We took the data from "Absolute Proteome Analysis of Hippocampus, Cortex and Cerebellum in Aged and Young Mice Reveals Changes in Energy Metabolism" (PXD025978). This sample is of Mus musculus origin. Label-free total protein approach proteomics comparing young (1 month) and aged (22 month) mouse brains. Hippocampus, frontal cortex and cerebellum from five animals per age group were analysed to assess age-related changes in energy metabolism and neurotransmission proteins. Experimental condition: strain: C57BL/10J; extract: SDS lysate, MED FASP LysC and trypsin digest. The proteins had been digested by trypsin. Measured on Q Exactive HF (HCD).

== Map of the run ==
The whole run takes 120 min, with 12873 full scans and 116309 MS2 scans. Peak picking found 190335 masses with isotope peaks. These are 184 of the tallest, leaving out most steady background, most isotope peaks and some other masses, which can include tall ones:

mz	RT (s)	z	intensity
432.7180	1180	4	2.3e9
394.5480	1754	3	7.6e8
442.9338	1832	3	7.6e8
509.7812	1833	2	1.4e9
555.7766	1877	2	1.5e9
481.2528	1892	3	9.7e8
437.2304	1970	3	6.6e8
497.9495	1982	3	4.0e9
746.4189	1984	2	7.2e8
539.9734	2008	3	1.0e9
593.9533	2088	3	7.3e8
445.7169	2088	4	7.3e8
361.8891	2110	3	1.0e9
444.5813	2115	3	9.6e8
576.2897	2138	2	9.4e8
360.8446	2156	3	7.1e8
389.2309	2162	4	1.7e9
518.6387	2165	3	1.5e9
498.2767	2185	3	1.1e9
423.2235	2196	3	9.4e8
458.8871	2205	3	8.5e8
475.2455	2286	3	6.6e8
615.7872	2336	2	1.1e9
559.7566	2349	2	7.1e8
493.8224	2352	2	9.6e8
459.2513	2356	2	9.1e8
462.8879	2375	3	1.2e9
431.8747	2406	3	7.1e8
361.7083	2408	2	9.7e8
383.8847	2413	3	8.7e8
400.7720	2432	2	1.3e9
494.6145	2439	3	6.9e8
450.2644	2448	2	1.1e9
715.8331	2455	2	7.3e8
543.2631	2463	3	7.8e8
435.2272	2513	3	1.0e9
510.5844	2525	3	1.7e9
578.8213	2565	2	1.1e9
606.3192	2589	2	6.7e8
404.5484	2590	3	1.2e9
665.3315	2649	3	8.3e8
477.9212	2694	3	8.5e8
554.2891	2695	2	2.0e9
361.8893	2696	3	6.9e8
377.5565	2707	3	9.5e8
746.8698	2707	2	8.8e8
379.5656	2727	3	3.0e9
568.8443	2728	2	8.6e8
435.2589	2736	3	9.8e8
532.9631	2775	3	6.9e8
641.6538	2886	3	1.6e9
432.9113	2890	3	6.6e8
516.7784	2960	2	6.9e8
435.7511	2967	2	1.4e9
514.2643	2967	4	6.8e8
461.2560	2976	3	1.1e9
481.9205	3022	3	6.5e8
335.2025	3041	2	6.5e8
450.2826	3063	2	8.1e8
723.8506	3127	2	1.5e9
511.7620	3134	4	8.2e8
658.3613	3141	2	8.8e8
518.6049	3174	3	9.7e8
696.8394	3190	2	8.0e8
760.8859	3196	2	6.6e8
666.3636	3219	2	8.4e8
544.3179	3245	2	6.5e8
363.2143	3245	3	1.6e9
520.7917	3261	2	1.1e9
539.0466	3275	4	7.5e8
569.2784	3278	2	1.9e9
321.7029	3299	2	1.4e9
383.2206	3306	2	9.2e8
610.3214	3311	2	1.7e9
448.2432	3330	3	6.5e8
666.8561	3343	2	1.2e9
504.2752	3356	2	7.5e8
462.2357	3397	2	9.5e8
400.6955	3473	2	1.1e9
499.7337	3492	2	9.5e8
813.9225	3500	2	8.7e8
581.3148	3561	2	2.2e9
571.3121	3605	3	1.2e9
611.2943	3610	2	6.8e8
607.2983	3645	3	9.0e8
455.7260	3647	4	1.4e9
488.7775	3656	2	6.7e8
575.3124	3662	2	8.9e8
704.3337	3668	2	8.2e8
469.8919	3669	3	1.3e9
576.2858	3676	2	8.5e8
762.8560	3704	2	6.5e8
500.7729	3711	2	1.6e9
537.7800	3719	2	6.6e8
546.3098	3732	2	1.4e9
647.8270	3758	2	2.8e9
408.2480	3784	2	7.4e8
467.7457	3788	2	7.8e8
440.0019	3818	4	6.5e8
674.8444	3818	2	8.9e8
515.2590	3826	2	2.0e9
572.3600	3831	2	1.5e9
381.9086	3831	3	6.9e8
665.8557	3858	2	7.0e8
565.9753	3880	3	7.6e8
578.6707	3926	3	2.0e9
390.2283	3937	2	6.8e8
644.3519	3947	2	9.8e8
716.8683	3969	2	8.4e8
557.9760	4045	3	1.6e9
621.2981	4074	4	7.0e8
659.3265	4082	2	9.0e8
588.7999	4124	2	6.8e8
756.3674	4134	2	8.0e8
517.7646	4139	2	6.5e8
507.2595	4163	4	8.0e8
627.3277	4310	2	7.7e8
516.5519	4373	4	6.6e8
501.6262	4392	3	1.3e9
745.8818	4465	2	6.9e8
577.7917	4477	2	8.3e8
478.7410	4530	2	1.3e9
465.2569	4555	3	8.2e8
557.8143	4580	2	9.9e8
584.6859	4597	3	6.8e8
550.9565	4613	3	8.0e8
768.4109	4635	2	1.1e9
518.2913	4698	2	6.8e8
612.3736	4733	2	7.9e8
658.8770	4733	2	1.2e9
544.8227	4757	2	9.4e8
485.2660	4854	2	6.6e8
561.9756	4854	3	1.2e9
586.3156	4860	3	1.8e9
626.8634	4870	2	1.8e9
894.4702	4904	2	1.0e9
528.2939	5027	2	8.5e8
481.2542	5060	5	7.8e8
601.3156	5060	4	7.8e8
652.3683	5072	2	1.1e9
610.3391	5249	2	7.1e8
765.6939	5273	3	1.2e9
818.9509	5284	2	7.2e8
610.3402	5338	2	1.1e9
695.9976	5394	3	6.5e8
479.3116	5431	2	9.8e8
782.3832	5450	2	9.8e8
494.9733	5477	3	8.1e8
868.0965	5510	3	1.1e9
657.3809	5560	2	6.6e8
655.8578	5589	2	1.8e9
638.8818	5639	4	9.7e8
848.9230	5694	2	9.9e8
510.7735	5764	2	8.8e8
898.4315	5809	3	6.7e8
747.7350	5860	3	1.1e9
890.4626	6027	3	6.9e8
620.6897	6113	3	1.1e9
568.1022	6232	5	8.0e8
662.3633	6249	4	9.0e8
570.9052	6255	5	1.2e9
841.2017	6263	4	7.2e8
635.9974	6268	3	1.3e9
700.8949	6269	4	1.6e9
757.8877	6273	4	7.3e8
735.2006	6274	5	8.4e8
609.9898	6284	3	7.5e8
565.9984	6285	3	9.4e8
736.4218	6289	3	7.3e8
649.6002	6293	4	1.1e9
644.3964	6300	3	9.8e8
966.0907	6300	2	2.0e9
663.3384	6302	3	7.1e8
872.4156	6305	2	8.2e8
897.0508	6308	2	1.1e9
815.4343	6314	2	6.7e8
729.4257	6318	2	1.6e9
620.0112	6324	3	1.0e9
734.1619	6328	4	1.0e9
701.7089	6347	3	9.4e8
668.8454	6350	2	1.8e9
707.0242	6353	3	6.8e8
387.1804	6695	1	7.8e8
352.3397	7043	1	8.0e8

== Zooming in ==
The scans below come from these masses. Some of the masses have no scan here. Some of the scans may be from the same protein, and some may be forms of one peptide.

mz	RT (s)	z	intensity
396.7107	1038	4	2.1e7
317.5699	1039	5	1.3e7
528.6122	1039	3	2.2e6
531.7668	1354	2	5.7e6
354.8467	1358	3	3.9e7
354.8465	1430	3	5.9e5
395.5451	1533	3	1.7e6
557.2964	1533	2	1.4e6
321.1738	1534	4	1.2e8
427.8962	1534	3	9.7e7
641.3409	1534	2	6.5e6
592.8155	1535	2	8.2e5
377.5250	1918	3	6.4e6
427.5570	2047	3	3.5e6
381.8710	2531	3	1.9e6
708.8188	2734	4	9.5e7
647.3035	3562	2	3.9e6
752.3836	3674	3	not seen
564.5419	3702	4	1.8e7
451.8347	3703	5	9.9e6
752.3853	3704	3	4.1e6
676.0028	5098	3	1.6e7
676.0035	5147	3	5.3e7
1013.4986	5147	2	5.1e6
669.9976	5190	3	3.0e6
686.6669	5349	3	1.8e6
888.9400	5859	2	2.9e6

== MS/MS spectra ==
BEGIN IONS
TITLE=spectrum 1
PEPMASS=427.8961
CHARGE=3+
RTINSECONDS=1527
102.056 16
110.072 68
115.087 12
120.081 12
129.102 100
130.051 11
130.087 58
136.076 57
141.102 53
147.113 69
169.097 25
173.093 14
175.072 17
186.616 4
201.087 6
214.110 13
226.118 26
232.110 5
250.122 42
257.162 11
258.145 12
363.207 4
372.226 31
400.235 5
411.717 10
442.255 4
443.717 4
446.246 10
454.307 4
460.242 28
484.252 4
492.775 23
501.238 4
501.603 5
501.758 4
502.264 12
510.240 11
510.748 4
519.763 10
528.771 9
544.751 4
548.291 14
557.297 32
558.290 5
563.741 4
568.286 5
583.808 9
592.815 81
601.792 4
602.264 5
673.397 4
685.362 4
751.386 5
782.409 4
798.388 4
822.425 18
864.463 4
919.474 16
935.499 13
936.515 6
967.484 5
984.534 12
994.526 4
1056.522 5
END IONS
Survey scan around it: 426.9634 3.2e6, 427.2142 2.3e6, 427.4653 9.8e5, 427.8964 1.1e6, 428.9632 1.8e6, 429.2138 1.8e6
Candidate peptides:
* PAETNLRHICK	confident, 98%
From: Glutamine synthetase (Glul, P15105)
Ion assignments: 147.113 y1, 250.122 y2, 363.207 y3, 442.255 y7²⁺, 984.534 y8, 492.775 y8²⁺, 557.297 y9²⁺, 592.815 y10²⁺, 169.097 b2, 782.409 b7, 919.474 b8, 460.242 b8²⁺, 568.286 b10²⁺, 129.102 y1-H2O, 130.087 y1-NH3, 232.110 y2-H2O, 548.291 y9-H2O²⁺, 583.808 y10-H2O²⁺, 141.102 a2, 173.093 AE-CO internal, 201.087 AE internal, 102.056 E immonium, 110.072 H immonium

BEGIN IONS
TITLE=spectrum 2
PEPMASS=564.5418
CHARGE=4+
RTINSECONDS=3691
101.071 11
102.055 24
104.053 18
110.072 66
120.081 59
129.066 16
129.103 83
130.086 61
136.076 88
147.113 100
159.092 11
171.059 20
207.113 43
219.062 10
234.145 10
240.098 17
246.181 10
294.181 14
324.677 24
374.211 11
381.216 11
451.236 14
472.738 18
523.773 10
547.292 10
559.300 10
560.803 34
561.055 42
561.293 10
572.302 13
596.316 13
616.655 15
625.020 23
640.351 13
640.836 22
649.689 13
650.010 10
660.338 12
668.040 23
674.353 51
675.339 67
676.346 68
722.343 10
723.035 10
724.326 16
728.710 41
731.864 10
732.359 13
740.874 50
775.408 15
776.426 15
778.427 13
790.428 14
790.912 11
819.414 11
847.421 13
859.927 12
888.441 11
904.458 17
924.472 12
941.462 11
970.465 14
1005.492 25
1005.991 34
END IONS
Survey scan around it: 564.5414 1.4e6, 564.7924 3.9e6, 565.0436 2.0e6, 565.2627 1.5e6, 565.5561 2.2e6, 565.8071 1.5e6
Candidate peptides:
* AYGRDIVEAHYRACLYAGVK	confident, 99%
From: Glutamine synthetase (Glul, P15105)
Ion assignments: 147.113 y1, 246.181 y2, 572.302 y10²⁺, 640.836 y11²⁺, 451.236 y12³⁺, 740.874 y13²⁺, 674.353 y18³⁺, 728.710 y19³⁺, 676.346 b6, 775.408 b7, 904.458 b8, 859.927 b15²⁺, 941.462 b16²⁺, 1005.492 b18²⁺, 129.103 y1-H2O, 130.086 y1-NH3, 731.864 y13-H2O²⁺, 732.359 y13-NH3²⁺, 207.113 a2, 101.071 AG-CO internal, 129.066 AG internal, 102.055 E immonium, 110.072 H immonium, 136.076 Y immonium, 1005.991 b18²⁺+i

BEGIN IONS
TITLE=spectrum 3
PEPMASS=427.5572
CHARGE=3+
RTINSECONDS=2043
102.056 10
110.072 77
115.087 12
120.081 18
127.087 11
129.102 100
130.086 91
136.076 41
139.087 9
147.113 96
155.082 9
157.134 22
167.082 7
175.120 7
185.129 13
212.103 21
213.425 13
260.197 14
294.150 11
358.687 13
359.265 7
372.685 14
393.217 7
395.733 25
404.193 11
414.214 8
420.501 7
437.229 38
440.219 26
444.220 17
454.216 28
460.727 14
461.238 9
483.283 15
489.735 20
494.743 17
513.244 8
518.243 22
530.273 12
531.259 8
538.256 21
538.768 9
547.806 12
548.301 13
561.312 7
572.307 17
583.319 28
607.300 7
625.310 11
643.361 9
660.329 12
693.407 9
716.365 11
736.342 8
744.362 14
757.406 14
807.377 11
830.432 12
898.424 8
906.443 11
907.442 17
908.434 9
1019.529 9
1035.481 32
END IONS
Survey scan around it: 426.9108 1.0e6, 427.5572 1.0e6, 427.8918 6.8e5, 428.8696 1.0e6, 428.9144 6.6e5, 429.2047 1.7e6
Relative to scan 2, the neutral mass is about 974.49 Da lighter. Recurring here: scan 2's y1 and y10²⁺. Shifted by that mass, divided by the ion's charge: scan 2's b15²⁺ to 372.685 (b6²⁺ here), b16²⁺ to 454.216 (b7²⁺ here), b18²⁺ to 518.243 (b9²⁺ here).
Candidate peptides:
* HYRACLYAGVK	confident, 99%
From: Glutamine synthetase (Glul, P15105)
Ion assignments: 147.113 y1, 572.307 y10²⁺, 744.362 b6, 372.685 b6²⁺, 454.216 b7²⁺, 489.735 b8²⁺, 1035.481 b9, 518.243 b9²⁺, 129.102 y1-H2O, 130.086 y1-NH3, 716.365 a6, 110.072 H immonium, 136.076 Y immonium

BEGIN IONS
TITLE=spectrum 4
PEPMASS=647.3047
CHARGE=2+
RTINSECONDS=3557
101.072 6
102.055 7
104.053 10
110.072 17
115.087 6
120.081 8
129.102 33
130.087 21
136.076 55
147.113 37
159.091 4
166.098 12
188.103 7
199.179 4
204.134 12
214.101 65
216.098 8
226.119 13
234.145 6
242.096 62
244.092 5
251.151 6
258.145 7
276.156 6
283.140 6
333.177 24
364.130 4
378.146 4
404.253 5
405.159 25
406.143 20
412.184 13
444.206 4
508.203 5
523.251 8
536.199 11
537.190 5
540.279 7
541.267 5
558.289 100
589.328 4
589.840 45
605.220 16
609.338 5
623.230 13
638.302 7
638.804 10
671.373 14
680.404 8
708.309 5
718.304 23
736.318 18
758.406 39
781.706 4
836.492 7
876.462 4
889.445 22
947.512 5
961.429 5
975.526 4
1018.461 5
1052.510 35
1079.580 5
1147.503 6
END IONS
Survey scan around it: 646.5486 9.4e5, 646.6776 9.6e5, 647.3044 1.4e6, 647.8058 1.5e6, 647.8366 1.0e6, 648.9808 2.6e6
Candidate peptides: no peptide assigned

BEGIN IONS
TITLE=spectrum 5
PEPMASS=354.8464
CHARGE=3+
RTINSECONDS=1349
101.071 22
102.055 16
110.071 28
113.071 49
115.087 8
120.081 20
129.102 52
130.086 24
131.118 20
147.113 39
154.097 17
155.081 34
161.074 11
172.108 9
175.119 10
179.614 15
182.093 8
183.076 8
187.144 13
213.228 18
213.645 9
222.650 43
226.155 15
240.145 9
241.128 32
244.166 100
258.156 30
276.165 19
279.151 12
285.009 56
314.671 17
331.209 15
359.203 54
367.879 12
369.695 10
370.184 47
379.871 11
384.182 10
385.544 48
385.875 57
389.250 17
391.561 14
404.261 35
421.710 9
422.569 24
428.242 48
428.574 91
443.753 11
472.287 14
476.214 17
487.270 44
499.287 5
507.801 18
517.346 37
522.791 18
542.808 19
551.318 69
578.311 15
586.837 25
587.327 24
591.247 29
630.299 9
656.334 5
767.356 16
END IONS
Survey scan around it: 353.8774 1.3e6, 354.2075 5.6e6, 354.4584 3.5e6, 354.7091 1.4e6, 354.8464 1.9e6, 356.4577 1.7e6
Candidate peptides:
* TRTLDCEPK	confident, 99%
From: Glutamine synthetase (Glul, P15105)
Ion assignments: 147.113 y1, 244.166 y2, 476.214 y4, 591.247 y5, 258.156 b2, 359.203 b3, 472.287 b4, 129.102 y1-H2O, 130.086 y1-NH3, 226.155 y2-H2O, 240.145 b2-H2O, 241.128 b2-NH3, 331.209 a3, 102.055 E immonium

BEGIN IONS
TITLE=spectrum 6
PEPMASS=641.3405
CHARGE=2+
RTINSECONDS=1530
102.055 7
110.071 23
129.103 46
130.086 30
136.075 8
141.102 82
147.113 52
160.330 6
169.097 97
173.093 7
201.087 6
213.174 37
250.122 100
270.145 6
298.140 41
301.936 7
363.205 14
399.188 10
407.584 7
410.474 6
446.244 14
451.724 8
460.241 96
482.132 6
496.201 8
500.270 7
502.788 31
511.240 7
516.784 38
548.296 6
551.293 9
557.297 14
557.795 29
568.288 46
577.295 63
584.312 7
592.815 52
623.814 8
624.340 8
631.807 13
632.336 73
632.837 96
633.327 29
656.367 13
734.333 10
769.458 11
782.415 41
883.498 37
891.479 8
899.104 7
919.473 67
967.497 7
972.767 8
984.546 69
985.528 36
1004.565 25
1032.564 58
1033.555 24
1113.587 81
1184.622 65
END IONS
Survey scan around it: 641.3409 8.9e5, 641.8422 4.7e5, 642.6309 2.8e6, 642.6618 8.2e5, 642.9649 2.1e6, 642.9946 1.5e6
Same neutral mass as scan 1, in a different charge state and at about the same time. The peaks in common include scan 1's b8²⁺, b10²⁺, y1, y2, y3, y8, y9²⁺ and y10²⁺.
Candidate peptides:
* PAETNLRHICK	confident, 99%
From: Glutamine synthetase (Glul, P15105)
Ion assignments: 147.113 y1, 250.122 y2, 363.205 y3, 500.270 y4, 656.367 y5, 769.458 y6, 883.498 y7, 984.546 y8, 1113.587 y9, 557.297 y9²⁺, 1184.622 y10, 592.815 y10²⁺, 169.097 b2, 298.140 b3, 399.188 b4, 782.415 b7, 919.473 b8, 460.241 b8²⁺, 1032.564 b9, 516.784 b9²⁺, 568.288 b10²⁺, 129.103 y1-H2O, 130.086 y1-NH3, 548.296 y9-H2O²⁺, 496.201 b5-NH3, 451.724 b8-NH3²⁺, 141.102 a2, 270.145 a3, 891.479 a8, 1004.565 a9, 632.336 precursor-H2O²⁺, 173.093 AE-CO internal, 201.087 AE internal, 102.055 E immonium, 110.071 H immonium, 632.837 precursor-H2O²⁺+i

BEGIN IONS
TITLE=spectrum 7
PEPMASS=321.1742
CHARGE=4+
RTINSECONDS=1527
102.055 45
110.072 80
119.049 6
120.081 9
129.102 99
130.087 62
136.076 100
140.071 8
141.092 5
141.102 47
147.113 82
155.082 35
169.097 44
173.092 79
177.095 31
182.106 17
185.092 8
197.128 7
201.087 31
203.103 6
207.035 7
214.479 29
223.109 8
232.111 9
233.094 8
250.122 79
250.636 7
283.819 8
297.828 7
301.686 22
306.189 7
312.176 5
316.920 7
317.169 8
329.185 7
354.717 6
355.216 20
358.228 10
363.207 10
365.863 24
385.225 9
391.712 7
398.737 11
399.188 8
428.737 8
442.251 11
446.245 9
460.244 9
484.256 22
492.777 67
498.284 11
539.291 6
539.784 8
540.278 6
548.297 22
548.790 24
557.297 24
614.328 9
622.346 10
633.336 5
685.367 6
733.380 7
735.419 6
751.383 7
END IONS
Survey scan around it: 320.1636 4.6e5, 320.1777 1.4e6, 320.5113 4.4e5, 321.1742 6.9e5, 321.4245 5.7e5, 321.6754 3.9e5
Same neutral mass as scan 1, in a different charge state and at about the same time. Recurring here: that scan's b2, b8²⁺, y1, y2, y3, y7²⁺, y8²⁺ and y9²⁺.
Candidate peptides:
* PAETNLRHICK	confident, 99%
From: Glutamine synthetase (Glul, P15105)
Ion assignments: 147.113 y1, 250.122 y2, 363.207 y3, 182.106 y3²⁺, 250.636 y4²⁺, 385.225 y6²⁺, 442.251 y7²⁺, 492.777 y8²⁺, 557.297 y9²⁺, 169.097 b2, 399.188 b4, 391.712 b7²⁺, 460.244 b8²⁺, 129.102 y1-H2O, 130.087 y1-NH3, 232.111 y2-H2O, 233.094 y2-NH3, 484.256 y8-NH3²⁺, 548.297 y9-H2O²⁺, 141.102 a2, 316.920 precursor-NH3⁴⁺, 173.092 AE-CO internal, 201.087 AE internal, 329.185 TNL internal, 102.055 E immonium, 110.072 H immonium, 317.169 precursor-NH3⁴⁺+i

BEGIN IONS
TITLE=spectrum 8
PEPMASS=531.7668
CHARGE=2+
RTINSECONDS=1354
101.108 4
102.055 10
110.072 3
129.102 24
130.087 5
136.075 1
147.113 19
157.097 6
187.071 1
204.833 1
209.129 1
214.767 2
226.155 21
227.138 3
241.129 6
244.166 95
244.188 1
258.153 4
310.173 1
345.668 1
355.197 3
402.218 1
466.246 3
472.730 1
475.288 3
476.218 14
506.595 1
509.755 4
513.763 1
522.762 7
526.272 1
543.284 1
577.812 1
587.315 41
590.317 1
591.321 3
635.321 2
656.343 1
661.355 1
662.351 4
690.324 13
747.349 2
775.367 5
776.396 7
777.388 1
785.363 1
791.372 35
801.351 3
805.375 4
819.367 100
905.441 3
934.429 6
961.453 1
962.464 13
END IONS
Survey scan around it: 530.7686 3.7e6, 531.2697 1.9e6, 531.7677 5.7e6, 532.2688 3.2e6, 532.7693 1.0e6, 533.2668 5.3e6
The same neutral mass as scan 5, in a different charge state and at about the same time. Shared peaks include scan 5's b2, y1, y2 and y4.
Candidate peptides:
* TRTLDCEPK	confident, 99%
From: Glutamine synthetase (Glul, P15105)
Ion assignments: 147.113 y1, 244.166 y2, 476.218 y4, 805.375 y7, 258.153 b2, 587.315 b5, 690.324 b6, 345.668 b6²⁺, 819.367 b7, 129.102 y1-H2O, 130.087 y1-NH3, 226.155 y2-H2O, 227.138 y2-NH3, 355.197 y3-H2O, 472.730 y8-NH3²⁺, 241.129 b2-NH3, 801.351 b7-H2O, 791.372 a7, 522.762 precursor-H2O²⁺, 101.108 K immonium, 102.055 E immonium
Likely also present: VGENADSQIK (2+), giving 157.097 b2, 475.288 y4, 590.317 y5, 661.355 y6, 961.453 y9

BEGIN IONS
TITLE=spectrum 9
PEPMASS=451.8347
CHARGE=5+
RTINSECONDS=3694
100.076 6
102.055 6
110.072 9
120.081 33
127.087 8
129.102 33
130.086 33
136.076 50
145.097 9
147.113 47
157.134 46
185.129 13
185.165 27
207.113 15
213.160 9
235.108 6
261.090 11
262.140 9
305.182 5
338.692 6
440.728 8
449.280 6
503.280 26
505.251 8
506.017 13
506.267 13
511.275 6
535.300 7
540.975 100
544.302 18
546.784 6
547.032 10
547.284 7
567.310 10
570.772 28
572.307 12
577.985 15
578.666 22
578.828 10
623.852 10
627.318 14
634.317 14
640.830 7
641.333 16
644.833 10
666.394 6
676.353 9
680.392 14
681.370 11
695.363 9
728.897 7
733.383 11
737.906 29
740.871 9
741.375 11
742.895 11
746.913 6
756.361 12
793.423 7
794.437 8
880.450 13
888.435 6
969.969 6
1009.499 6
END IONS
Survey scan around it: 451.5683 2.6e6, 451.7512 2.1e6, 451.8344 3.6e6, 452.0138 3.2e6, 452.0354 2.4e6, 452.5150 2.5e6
The same neutral mass as scan 2, in a different charge state and at about the same time. The peaks in common include that scan's b6, y1, y10²⁺, y11²⁺ and y13²⁺.
Candidate peptides:
* AYGRDIVEAHYRACLYAGVK	fairly confident, 90%
From: Glutamine synthetase (Glul, P15105)
Ion assignments: 147.113 y1, 572.307 y10²⁺, 640.830 y11²⁺, 740.871 y13²⁺, 235.108 b2, 676.353 b6, 129.102 y1-H2O, 130.086 y1-NH3, 207.113 a2, 102.055 E immonium, 110.072 H immonium, 136.076 Y immonium, 741.375 y13²⁺+i

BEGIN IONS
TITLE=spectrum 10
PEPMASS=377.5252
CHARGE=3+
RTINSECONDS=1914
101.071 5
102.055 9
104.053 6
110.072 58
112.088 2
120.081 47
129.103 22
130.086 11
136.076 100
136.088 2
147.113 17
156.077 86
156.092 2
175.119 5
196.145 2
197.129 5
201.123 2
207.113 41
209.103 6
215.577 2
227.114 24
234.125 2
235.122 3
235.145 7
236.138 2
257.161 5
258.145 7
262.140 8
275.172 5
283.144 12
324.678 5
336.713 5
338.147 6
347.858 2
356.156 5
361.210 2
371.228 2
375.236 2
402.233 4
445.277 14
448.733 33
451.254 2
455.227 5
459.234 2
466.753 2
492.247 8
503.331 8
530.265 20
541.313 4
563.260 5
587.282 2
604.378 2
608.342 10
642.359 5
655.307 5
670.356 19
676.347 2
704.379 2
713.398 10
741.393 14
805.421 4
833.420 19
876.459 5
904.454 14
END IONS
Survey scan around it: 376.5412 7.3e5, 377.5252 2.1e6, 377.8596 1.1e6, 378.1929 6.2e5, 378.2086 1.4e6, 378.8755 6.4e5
Candidate peptides:
* AYGRDIVEAH	confident, 99%
From: Glutamine synthetase (Glul, P15105)
Ion assignments: 156.077 y1, 227.114 y2, 356.156 y3, 455.227 y4, 448.733 y8²⁺, 530.265 y9²⁺, 563.260 b5, 676.347 b6, 904.454 b8, 209.103 y2-H2O, 338.147 y3-H2O, 207.113 a2, 876.459 a8, 102.055 E immonium, 110.072 H immonium, 112.088 R-NH3 immonium, 136.076 Y immonium

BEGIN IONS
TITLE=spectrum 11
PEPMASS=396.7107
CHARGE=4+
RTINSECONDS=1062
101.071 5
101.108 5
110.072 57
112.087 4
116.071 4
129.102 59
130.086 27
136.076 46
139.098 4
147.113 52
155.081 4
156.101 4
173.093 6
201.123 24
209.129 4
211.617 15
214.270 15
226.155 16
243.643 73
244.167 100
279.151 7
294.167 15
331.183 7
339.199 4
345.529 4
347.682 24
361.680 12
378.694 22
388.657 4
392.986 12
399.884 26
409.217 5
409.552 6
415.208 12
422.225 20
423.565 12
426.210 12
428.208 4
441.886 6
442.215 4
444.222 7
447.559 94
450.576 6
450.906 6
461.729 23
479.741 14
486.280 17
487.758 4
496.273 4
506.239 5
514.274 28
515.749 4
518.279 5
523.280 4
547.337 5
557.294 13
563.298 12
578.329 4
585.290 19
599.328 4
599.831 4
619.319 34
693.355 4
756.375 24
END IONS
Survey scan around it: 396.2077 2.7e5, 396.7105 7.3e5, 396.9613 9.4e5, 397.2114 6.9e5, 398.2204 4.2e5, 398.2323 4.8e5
Candidate peptides:
* RHQYHIRAYDPK	confident, 99%
From: Glutamine synthetase (Glul, P15105)
Ion assignments: 147.113 y1, 244.167 y2, 294.167 b2, 422.225 b3, 211.617 b3²⁺, 585.290 b4, 361.680 b5²⁺, 279.151 b6³⁺, 496.273 b7²⁺, 331.183 b7³⁺, 409.217 b9³⁺, 447.559 b10³⁺, 129.102 y1-H2O, 130.086 y1-NH3, 226.155 y2-H2O, 487.758 b7-NH3²⁺, 523.280 b8-NH3²⁺, 557.294 a4, 506.239 RAYD internal, 101.071 Q immonium, 101.108 K immonium, 110.072 H immonium, 112.087 R-NH3 immonium, 136.076 Y immonium, 409.552 b9³⁺+i

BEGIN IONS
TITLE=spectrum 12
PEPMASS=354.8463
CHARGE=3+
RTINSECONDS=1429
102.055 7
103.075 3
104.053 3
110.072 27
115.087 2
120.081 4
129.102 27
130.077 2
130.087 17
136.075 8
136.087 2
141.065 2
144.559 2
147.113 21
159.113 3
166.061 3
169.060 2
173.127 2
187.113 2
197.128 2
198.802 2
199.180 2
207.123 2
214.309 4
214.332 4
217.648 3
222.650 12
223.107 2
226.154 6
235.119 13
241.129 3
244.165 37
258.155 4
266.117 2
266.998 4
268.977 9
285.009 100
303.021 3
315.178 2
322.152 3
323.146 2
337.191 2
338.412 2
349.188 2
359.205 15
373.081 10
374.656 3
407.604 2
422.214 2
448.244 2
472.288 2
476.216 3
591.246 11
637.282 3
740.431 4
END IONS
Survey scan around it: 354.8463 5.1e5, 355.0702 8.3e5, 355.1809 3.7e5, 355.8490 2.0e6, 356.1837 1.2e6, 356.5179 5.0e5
The same precursor as scan 5. Shared peaks include scan 5's b2, b3, b4, y1, y2, y4 and y5.
Candidate peptides:
* TRTLDCEPK	confident, 99%
From: Glutamine synthetase (Glul, P15105)
Ion assignments: 147.113 y1, 244.165 y2, 476.216 y4, 591.246 y5, 258.155 b2, 359.205 b3, 472.288 b4, 129.102 y1-H2O, 130.087 y1-NH3, 226.154 y2-H2O, 241.129 b2-NH3, 102.055 E immonium

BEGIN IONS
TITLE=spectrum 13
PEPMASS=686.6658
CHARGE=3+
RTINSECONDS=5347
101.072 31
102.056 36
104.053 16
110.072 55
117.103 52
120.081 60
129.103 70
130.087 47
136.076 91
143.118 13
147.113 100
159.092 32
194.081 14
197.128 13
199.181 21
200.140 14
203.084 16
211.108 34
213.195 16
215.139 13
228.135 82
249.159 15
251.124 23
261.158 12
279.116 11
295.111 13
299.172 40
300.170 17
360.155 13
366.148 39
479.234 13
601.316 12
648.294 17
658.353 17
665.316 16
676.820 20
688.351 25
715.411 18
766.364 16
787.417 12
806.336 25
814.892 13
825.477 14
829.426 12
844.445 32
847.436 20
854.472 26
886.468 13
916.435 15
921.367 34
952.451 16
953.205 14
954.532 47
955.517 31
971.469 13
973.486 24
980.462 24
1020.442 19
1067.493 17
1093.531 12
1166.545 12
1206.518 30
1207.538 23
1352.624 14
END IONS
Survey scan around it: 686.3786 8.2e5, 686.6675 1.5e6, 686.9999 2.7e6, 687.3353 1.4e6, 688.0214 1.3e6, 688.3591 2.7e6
Candidate peptides:
* VQAMYIWVDGTGEGLRC(+31.99)K	doubtful, 35%
* other	leaning, 65%
From: Glutamine synthetase (Glul, P15105), if the peptide is right
Ion assignments: 147.113 y1, 952.451 y9, 1067.493 y10, 1166.545 y11, 1352.624 y12, 676.820 y12²⁺, 814.892 y14²⁺, 228.135 b2, 299.172 b3, 129.103 y1-H2O, 130.087 y1-NH3, 211.108 b2-NH3, 688.351 b6-H2O, 973.486 b8-H2O, 200.140 a2, 366.148 AMY internal, 479.234 AMYI internal, 101.072 Q immonium, 102.056 E immonium, 104.053 M immonium, 136.076 Y immonium, 159.092 W immonium

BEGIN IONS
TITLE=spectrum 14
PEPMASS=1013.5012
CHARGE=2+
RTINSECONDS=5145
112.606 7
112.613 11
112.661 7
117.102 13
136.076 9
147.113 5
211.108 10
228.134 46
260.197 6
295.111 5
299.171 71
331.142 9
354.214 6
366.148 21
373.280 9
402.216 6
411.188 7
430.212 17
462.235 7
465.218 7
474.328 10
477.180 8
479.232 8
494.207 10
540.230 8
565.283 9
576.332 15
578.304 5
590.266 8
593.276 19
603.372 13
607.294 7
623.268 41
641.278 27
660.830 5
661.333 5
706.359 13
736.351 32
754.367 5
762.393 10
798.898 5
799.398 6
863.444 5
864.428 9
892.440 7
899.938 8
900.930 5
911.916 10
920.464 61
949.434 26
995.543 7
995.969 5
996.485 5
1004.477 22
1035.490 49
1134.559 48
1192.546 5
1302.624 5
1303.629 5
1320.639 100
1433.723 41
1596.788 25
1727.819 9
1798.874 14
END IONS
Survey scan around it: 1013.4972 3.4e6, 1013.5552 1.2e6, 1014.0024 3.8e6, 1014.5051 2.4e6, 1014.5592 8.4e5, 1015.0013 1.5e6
Candidate peptides:
* VQAMYIWVDGTGEGLRCK	confident, 99%
From: Glutamine synthetase (Glul, P15105)
Ion assignments: 147.113 y1, 576.332 y5, 762.393 y7, 863.444 y8, 920.464 y9, 1035.490 y10, 1134.559 y11, 1320.639 y12, 660.830 y12²⁺, 1433.723 y13, 1596.788 y14, 798.898 y14²⁺, 1727.819 y15, 1798.874 y16, 899.938 y16²⁺, 228.134 b2, 299.171 b3, 430.212 b4, 593.276 b5, 706.359 b6, 892.440 b7, 1302.624 y12-H2O, 211.108 b2-NH3, 1303.629 b12-H2O, 402.216 a4, 565.283 a5, 295.111 MY internal, 331.142 QAM internal, 366.148 AMY internal, 479.232 AMYI internal, 494.207 QAMY internal, 136.076 Y immonium, 661.333 y12²⁺+i, 799.398 y14²⁺+i

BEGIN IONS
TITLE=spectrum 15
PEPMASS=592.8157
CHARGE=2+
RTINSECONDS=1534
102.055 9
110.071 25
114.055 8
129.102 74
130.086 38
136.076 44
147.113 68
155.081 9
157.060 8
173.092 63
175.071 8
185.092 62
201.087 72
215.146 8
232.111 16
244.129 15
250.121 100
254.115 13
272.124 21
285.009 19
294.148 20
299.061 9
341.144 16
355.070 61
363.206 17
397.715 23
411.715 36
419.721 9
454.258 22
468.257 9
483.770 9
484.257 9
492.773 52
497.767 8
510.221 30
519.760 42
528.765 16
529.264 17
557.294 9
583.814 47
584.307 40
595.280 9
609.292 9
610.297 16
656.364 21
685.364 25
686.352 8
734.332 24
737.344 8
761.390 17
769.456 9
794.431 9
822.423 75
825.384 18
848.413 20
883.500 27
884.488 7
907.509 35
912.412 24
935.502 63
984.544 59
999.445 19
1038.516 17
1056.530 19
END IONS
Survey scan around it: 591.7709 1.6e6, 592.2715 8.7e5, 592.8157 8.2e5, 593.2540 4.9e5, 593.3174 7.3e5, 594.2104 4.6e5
Against scan 6, the neutral mass is about 97.05 Da lighter. The two peak together, so the shorter may have broken off the longer in the ion source. Shared peaks include scan 6's y1, y2, y3, y5, y6, y7, y8 and y9²⁺. Moved by the same mass, divided by the ion's charge: that scan's b3 to 201.087 (b2 here), b7 to 685.364 (b6 here), b8 to 822.423 (b7 here), b8²⁺ to 411.715 (b7²⁺ here), b9 to 935.502 (b8 here).
Candidate peptides:
* AETNLRHICK	confident, 99%
From: Glutamine synthetase (Glul, P15105)
Ion assignments: 147.113 y1, 250.121 y2, 363.206 y3, 656.364 y5, 769.456 y6, 883.500 y7, 984.544 y8, 492.773 y8²⁺, 557.294 y9²⁺, 201.087 b2, 529.264 b5, 685.364 b6, 822.423 b7, 411.715 b7²⁺, 935.502 b8, 468.257 b8²⁺, 1038.516 b9, 519.760 b9²⁺, 129.102 y1-H2O, 130.086 y1-NH3, 232.111 y2-H2O, 483.770 y8-H2O²⁺, 484.257 y8-NH3²⁺, 173.092 a2, 794.431 a7, 907.509 a8, 583.814 precursor-H2O²⁺, 584.307 precursor-NH3²⁺, 102.055 E immonium, 110.071 H immonium

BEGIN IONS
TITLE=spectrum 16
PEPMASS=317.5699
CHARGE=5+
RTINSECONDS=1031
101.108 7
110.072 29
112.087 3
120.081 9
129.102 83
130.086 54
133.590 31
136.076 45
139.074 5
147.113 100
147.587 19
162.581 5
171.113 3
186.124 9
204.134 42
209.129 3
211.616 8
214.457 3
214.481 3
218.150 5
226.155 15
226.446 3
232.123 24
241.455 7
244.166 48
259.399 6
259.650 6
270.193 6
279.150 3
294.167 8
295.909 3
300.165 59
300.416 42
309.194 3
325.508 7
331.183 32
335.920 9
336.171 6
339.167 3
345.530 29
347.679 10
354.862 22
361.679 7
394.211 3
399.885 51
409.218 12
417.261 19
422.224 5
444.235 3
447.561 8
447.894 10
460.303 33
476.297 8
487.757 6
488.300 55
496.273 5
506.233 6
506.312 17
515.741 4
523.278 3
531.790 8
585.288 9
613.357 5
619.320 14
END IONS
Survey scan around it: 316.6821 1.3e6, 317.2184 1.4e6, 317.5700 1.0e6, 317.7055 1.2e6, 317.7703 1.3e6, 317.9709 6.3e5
The same neutral mass as scan 11, in a different charge state. The peaks in common include that scan's b5²⁺, b6³⁺, b7²⁺, b7³⁺, b9³⁺, b10³⁺, y1 and y2.
Candidate peptides:
* RHQYHIRAYDPK	confident, 99%
From: Glutamine synthetase (Glul, P15105)
Ion assignments: 147.113 y1, 244.166 y2, 294.167 b2, 147.587 b2²⁺, 422.224 b3, 211.616 b3²⁺, 585.288 b4, 361.679 b5²⁺, 241.455 b5³⁺, 279.150 b6³⁺, 496.273 b7²⁺, 331.183 b7³⁺, 531.790 b8²⁺, 354.862 b8³⁺, 409.218 b9³⁺, 447.561 b10³⁺, 129.102 y1-H2O, 130.086 y1-NH3, 226.155 y2-H2O, 139.074 b2-NH3²⁺, 487.757 b7-NH3²⁺, 523.278 b8-NH3²⁺, 506.233 RAYD internal, 101.108 K immonium, 110.072 H immonium, 112.087 R-NH3 immonium, 136.076 Y immonium, 447.894 b10³⁺+i

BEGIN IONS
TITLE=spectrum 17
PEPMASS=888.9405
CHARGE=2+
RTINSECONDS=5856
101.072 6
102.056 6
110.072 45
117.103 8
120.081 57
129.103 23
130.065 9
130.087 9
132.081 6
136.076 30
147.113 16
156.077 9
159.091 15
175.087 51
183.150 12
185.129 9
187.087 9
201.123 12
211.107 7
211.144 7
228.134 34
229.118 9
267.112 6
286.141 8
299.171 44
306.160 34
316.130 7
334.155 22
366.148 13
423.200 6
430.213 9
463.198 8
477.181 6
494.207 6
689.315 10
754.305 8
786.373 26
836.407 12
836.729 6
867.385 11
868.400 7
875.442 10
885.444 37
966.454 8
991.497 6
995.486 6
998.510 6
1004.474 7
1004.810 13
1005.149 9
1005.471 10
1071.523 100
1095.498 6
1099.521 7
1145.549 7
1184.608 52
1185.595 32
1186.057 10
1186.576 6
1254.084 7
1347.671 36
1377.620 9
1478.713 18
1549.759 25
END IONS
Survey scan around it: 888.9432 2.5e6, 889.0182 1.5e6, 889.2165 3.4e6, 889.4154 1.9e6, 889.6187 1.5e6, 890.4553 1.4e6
Relative to scan 14, the neutral mass is about 249.12 Da lighter. Shared peaks include scan 14's b2, b3 and b4. Moved by the same mass: that scan's y10 to 786.373 (y8 here), y11 to 885.444 (y9 here), y12 to 1071.523 (y10 here), y13 to 1184.608 (y11 here), y14 to 1347.671 (y12 here).
Candidate peptides:
* VQAMYIWVD(-18.01)GTGEGLR	tentative, 50%
* VQAMYIWVDGT(-18.01)GEGLR	doubtful, 20%
* VQAMYIWVDGTGE(-18.01)GLR	doubtful, 10%
* other	doubtful, 20%
The peaks do not settle the modification site.
From: Glutamine synthetase (Glul, P15105)
Ion assignments under the best match: 786.373 y8, 885.444 y9, 1071.523 y10, 1184.608 y11, 1347.671 y12, 1478.713 y13, 1549.759 y14, 228.134 b2, 299.171 b3, 430.213 b4, 1145.549 b10, 211.107 b2-NH3, 366.148 AMY internal, 494.207 QAMY internal, 101.072 Q immonium, 102.056 E immonium, 136.076 Y immonium, 159.091 W immonium

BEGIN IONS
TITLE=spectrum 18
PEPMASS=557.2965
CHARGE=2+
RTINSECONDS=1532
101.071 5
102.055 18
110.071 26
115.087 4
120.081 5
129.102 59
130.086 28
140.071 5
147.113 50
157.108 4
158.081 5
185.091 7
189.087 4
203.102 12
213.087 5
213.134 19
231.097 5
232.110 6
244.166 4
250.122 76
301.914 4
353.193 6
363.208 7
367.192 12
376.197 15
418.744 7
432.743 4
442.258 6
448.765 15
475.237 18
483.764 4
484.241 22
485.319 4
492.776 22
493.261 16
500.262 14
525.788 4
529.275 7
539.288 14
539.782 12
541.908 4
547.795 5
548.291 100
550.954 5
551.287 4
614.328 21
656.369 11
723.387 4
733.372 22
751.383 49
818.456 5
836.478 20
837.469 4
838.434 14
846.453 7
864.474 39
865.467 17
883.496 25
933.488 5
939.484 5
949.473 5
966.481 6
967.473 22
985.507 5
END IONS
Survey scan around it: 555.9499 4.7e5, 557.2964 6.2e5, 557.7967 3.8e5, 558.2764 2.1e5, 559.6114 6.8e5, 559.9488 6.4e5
Against scan 15, the neutral mass is about 71.04 Da lighter. The two peak together, so the shorter may have broken off the longer in the ion source. Shared peaks include scan 15's y1, y2, y3, y5, y7 and y8²⁺. Moved by the same mass, divided by the ion's charge: that scan's b6 to 614.328 (b5 here), b7 to 751.383 (b6 here), b7²⁺ to 376.197 (b6²⁺ here), b8 to 864.474 (b7 here), b8²⁺ to 432.743 (b7²⁺ here).
Candidate peptides:
* ETNLRHICK	confident, 99%
From: Glutamine synthetase (Glul, P15105)
Ion assignments: 147.113 y1, 250.122 y2, 363.208 y3, 500.262 y4, 656.369 y5, 883.496 y7, 442.258 y7²⁺, 492.776 y8²⁺, 231.097 b2, 614.328 b5, 751.383 b6, 376.197 b6²⁺, 864.474 b7, 432.743 b7²⁺, 967.473 b8, 484.241 b8²⁺, 129.102 y1-H2O, 130.086 y1-NH3, 232.110 y2-H2O, 483.764 y8-H2O²⁺, 213.087 b2-H2O, 733.372 b6-H2O, 367.192 b6-H2O²⁺, 846.453 b7-H2O, 949.473 b8-H2O, 475.237 b8-H2O²⁺, 102.055 a1, 203.102 a2, 723.387 a6, 836.478 a7, 939.484 a8, 548.291 precursor-H2O²⁺, 110.071 H immonium

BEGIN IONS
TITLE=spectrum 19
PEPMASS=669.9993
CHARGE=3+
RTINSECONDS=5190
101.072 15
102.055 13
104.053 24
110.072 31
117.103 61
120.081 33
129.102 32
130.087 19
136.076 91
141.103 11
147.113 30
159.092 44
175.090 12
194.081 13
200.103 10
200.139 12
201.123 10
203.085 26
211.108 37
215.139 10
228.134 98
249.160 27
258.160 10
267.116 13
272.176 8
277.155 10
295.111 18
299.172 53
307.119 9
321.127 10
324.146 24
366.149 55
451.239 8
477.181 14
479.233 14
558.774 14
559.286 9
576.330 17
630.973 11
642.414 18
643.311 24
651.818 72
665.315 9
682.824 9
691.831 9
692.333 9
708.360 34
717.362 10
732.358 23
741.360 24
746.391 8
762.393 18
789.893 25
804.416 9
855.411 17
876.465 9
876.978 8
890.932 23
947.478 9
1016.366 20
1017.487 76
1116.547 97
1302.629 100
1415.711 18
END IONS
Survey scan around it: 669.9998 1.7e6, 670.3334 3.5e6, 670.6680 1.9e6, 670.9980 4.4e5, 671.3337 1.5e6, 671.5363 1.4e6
Compared with scan 14, this peptide measures about 18.01 Da lighter. Recurring here: that scan's b2, b3, y1, y5 and y7. Shifted by that mass, divided by the ion's charge: that scan's y10 to 1017.487, y11 to 1116.547, y12 to 1302.629, y12²⁺ to 651.818, y13 to 1415.711.
Candidate peptides:
* VQAMYIWVD(-18.01)GTGEGLRCK	tentative, 55%
* VQAMYIWVDGT(-18.01)GEGLRCK	doubtful, 30%
The peaks do not settle the modification site.
From: Glutamine synthetase (Glul, P15105)
Ion assignments under the best match: 147.113 y1, 576.330 y5, 762.393 y7, 1017.487 y10, 1116.547 y11, 558.774 y11²⁺, 1302.629 y12, 651.818 y12²⁺, 1415.711 y13, 708.360 y13²⁺, 789.893 y14²⁺, 855.411 y15²⁺, 890.932 y16²⁺, 228.134 b2, 299.172 b3, 129.102 y1-H2O, 130.087 y1-NH3, 211.108 b2-NH3, 200.139 a2, 175.090 AM-CO internal, 200.103 QA internal, 203.085 AM internal, 249.160 YI-CO internal, 267.116 MY-CO internal, 277.155 YI internal, 295.111 MY internal, 366.149 AMY internal, 479.233 AMYI internal, 101.072 Q immonium, 102.055 E immonium, 104.053 M immonium, 136.076 Y immonium, 159.092 W immonium

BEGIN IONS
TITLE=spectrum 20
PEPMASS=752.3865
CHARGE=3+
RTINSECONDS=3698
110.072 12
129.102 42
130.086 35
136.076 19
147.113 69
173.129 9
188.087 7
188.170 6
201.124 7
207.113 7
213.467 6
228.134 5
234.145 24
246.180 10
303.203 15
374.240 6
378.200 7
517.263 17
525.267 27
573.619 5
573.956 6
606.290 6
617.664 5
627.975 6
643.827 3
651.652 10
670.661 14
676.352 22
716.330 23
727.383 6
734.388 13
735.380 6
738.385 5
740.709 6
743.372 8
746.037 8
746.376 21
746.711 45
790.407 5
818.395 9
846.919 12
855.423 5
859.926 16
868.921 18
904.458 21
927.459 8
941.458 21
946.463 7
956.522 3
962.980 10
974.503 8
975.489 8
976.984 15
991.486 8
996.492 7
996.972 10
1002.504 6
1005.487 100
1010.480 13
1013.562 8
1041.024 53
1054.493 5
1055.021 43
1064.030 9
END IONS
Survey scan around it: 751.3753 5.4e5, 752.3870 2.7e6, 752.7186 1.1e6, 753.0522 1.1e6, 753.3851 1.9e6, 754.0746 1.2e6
Same neutral mass as scan 2, at another charge and at about the same time. Shared peaks include scan 2's b8, b15²⁺, b16²⁺, b18²⁺, y1 and y2.
Candidate peptides:
* AYGRDIVEAHYRACLYAGVK	fairly confident, 90%
From: Glutamine synthetase (Glul, P15105)
Ion assignments: 147.113 y1, 246.180 y2, 303.203 y3, 374.240 y4, 790.407 y14²⁺, 904.458 b8, 975.489 b9, 859.926 b15²⁺, 941.458 b16²⁺, 976.984 b17²⁺, 1005.487 b18²⁺, 1055.021 b19²⁺, 129.102 y1-H2O, 130.086 y1-NH3, 1002.504 y18-NH3²⁺, 743.372 b13-NH3²⁺, 996.972 b18-NH3²⁺, 207.113 a2, 746.376 precursor-H2O³⁺, 746.711 precursor-NH3³⁺, 228.134 AGV internal, 110.072 H immonium, 136.076 Y immonium

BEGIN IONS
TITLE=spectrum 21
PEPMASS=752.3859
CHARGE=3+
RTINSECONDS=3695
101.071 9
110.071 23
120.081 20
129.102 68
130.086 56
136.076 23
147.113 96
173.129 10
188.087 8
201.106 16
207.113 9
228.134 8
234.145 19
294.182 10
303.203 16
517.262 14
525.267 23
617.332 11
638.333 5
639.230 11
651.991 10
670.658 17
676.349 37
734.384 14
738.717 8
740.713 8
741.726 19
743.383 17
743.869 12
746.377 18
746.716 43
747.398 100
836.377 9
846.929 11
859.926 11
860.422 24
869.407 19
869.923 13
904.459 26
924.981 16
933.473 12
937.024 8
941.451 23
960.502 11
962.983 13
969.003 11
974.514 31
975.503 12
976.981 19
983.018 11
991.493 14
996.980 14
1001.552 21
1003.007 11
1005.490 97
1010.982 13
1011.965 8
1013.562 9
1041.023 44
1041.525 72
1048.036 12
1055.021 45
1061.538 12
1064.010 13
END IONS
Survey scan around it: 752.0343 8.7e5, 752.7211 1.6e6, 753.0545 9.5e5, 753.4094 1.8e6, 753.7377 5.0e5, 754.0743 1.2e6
The same precursor as scan 20 and at about the same time. Recurring here: scan 20's b9, b15²⁺, b16²⁺, b17²⁺, b18²⁺, b19²⁺, y1 and y3.
Candidate peptides:
* AYGRDIVEAHYRACLYAGVK	fairly confident, 90%
From: Glutamine synthetase (Glul, P15105)
Ion assignments: 147.113 y1, 303.203 y3, 676.349 b6, 904.459 b8, 975.503 b9, 859.926 b15²⁺, 941.451 b16²⁺, 976.981 b17²⁺, 1005.490 b18²⁺, 1055.021 b19²⁺, 129.102 y1-H2O, 130.086 y1-NH3, 996.980 b18-NH3²⁺, 207.113 a2, 746.377 precursor-H2O³⁺, 746.716 precursor-NH3³⁺, 228.134 AGV internal, 110.071 H immonium, 136.076 Y immonium

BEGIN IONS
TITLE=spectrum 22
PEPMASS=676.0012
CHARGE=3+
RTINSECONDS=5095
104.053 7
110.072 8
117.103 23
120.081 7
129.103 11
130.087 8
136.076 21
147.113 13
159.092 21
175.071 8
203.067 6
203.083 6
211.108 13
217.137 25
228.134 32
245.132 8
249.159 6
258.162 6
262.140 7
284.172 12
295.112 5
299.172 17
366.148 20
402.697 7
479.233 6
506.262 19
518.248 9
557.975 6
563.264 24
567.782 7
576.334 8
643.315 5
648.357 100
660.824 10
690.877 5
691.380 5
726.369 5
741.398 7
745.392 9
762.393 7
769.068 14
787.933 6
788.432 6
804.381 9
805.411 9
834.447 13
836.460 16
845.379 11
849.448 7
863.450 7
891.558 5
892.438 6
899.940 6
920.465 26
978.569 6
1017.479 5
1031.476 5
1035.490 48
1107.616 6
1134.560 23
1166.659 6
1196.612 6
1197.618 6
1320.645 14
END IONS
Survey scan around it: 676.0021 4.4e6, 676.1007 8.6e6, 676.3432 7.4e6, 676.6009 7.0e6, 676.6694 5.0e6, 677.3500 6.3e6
The same neutral mass as scan 14, at another charge. The peaks in common include scan 14's y5, y7, y9, y10, y11, y12, y12²⁺ and y16²⁺.
Candidate peptides:
* VQAMYIWVDGTGEGLRCK	confident, 99%
From: Glutamine synthetase (Glul, P15105)
Ion assignments: 147.113 y1, 576.334 y5, 762.393 y7, 920.465 y9, 1035.490 y10, 518.248 y10²⁺, 1134.560 y11, 567.782 y11²⁺, 1320.645 y12, 660.824 y12²⁺, 899.940 y16²⁺, 228.134 b2, 299.172 b3, 892.438 b7, 129.103 y1-H2O, 130.087 y1-NH3, 1017.479 y10-H2O, 211.108 b2-NH3, 366.148 AMY internal, 479.233 AMYI internal, 104.053 M immonium, 136.076 Y immonium, 159.092 W immonium

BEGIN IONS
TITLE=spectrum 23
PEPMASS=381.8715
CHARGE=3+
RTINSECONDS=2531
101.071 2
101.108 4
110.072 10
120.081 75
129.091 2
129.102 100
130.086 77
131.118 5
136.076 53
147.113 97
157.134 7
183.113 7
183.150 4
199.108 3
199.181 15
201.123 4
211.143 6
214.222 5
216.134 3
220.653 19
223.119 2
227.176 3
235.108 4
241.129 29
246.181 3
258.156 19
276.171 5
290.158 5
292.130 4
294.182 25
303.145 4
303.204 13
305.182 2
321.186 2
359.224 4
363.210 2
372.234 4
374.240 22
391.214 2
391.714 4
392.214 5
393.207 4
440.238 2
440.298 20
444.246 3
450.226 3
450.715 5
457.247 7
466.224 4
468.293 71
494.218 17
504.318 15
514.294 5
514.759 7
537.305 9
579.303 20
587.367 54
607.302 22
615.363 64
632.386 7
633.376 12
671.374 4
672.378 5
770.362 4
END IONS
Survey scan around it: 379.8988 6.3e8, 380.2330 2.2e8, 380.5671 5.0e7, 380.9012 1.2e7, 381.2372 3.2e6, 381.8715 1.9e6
Against scan 20, this peptide measures about 1111.54 Da lighter. The peaks in common include that scan's y1, y2, y3 and y4.
Candidate peptides:
* YRACLYAGVK	confident, 99%
From: Glutamine synthetase (Glul, P15105)
Ion assignments: 147.113 y1, 246.181 y2, 303.204 y3, 374.240 y4, 537.305 y5, 494.218 b4, 607.302 b5, 770.362 b6, 129.102 y1-H2O, 130.086 y1-NH3, 303.145 b2-NH3, 466.224 a4, 579.303 a5, 292.130 YAG internal, 101.108 K immonium, 136.076 Y immonium

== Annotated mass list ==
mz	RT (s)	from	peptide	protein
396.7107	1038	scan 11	RHQYHIRAYDPK	Glul
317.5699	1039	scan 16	RHQYHIRAYDPK	Glul
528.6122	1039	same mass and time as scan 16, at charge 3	RHQYHIRAYDPK	Glul
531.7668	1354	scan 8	TRTLDCEPK	Glul
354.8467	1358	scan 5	TRTLDCEPK	Glul
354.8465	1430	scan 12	TRTLDCEPK	Glul
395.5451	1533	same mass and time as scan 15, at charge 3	AETNLRHICK	Glul
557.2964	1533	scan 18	ETNLRHICK	Glul
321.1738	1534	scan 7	PAETNLRHICK	Glul
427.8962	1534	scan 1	PAETNLRHICK	Glul
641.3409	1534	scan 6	PAETNLRHICK	Glul
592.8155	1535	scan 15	AETNLRHICK	Glul
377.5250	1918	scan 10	AYGRDIVEAH	Glul
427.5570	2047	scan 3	HYRACLYAGVK	Glul
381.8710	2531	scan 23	YRACLYAGVK	Glul
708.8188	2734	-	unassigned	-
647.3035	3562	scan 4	unassigned	-
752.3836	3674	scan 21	AYGRDIVEAHYRACLYAGVK	Glul
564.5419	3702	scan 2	AYGRDIVEAHYRACLYAGVK	Glul
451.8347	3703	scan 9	AYGRDIVEAHYRACLYAGVK	Glul
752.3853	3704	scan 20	AYGRDIVEAHYRACLYAGVK	Glul
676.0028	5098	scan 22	VQAMYIWVDGTGEGLRCK	Glul
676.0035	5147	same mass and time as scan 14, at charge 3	VQAMYIWVDGTGEGLRCK	Glul
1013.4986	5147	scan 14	VQAMYIWVDGTGEGLRCK	Glul
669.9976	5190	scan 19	VQAMYIWVD(-18.01)GTGEGLRCK (site uncertain)	Glul
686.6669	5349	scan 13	VQAMYIWVDGTGEGLRC(+31.99)K (only a guess)	Glul, if the peptide is right
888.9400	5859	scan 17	VQAMYIWVD(-18.01)GTGEGLR (site uncertain)	Glul

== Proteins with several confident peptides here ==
- Scans 1, 2, 3, 5, 6, 7, 8, 9, 10, 11, 12, 14, 15, 16, 17, 18, 19, 20, 21, 22 and 23: 11 peptides of Glutamine synthetase (Glul, P15105). These scans cover residues 26-52, 108-118, 170-189 and 280-291 of its 373 residues. Scan 13 may belong here too.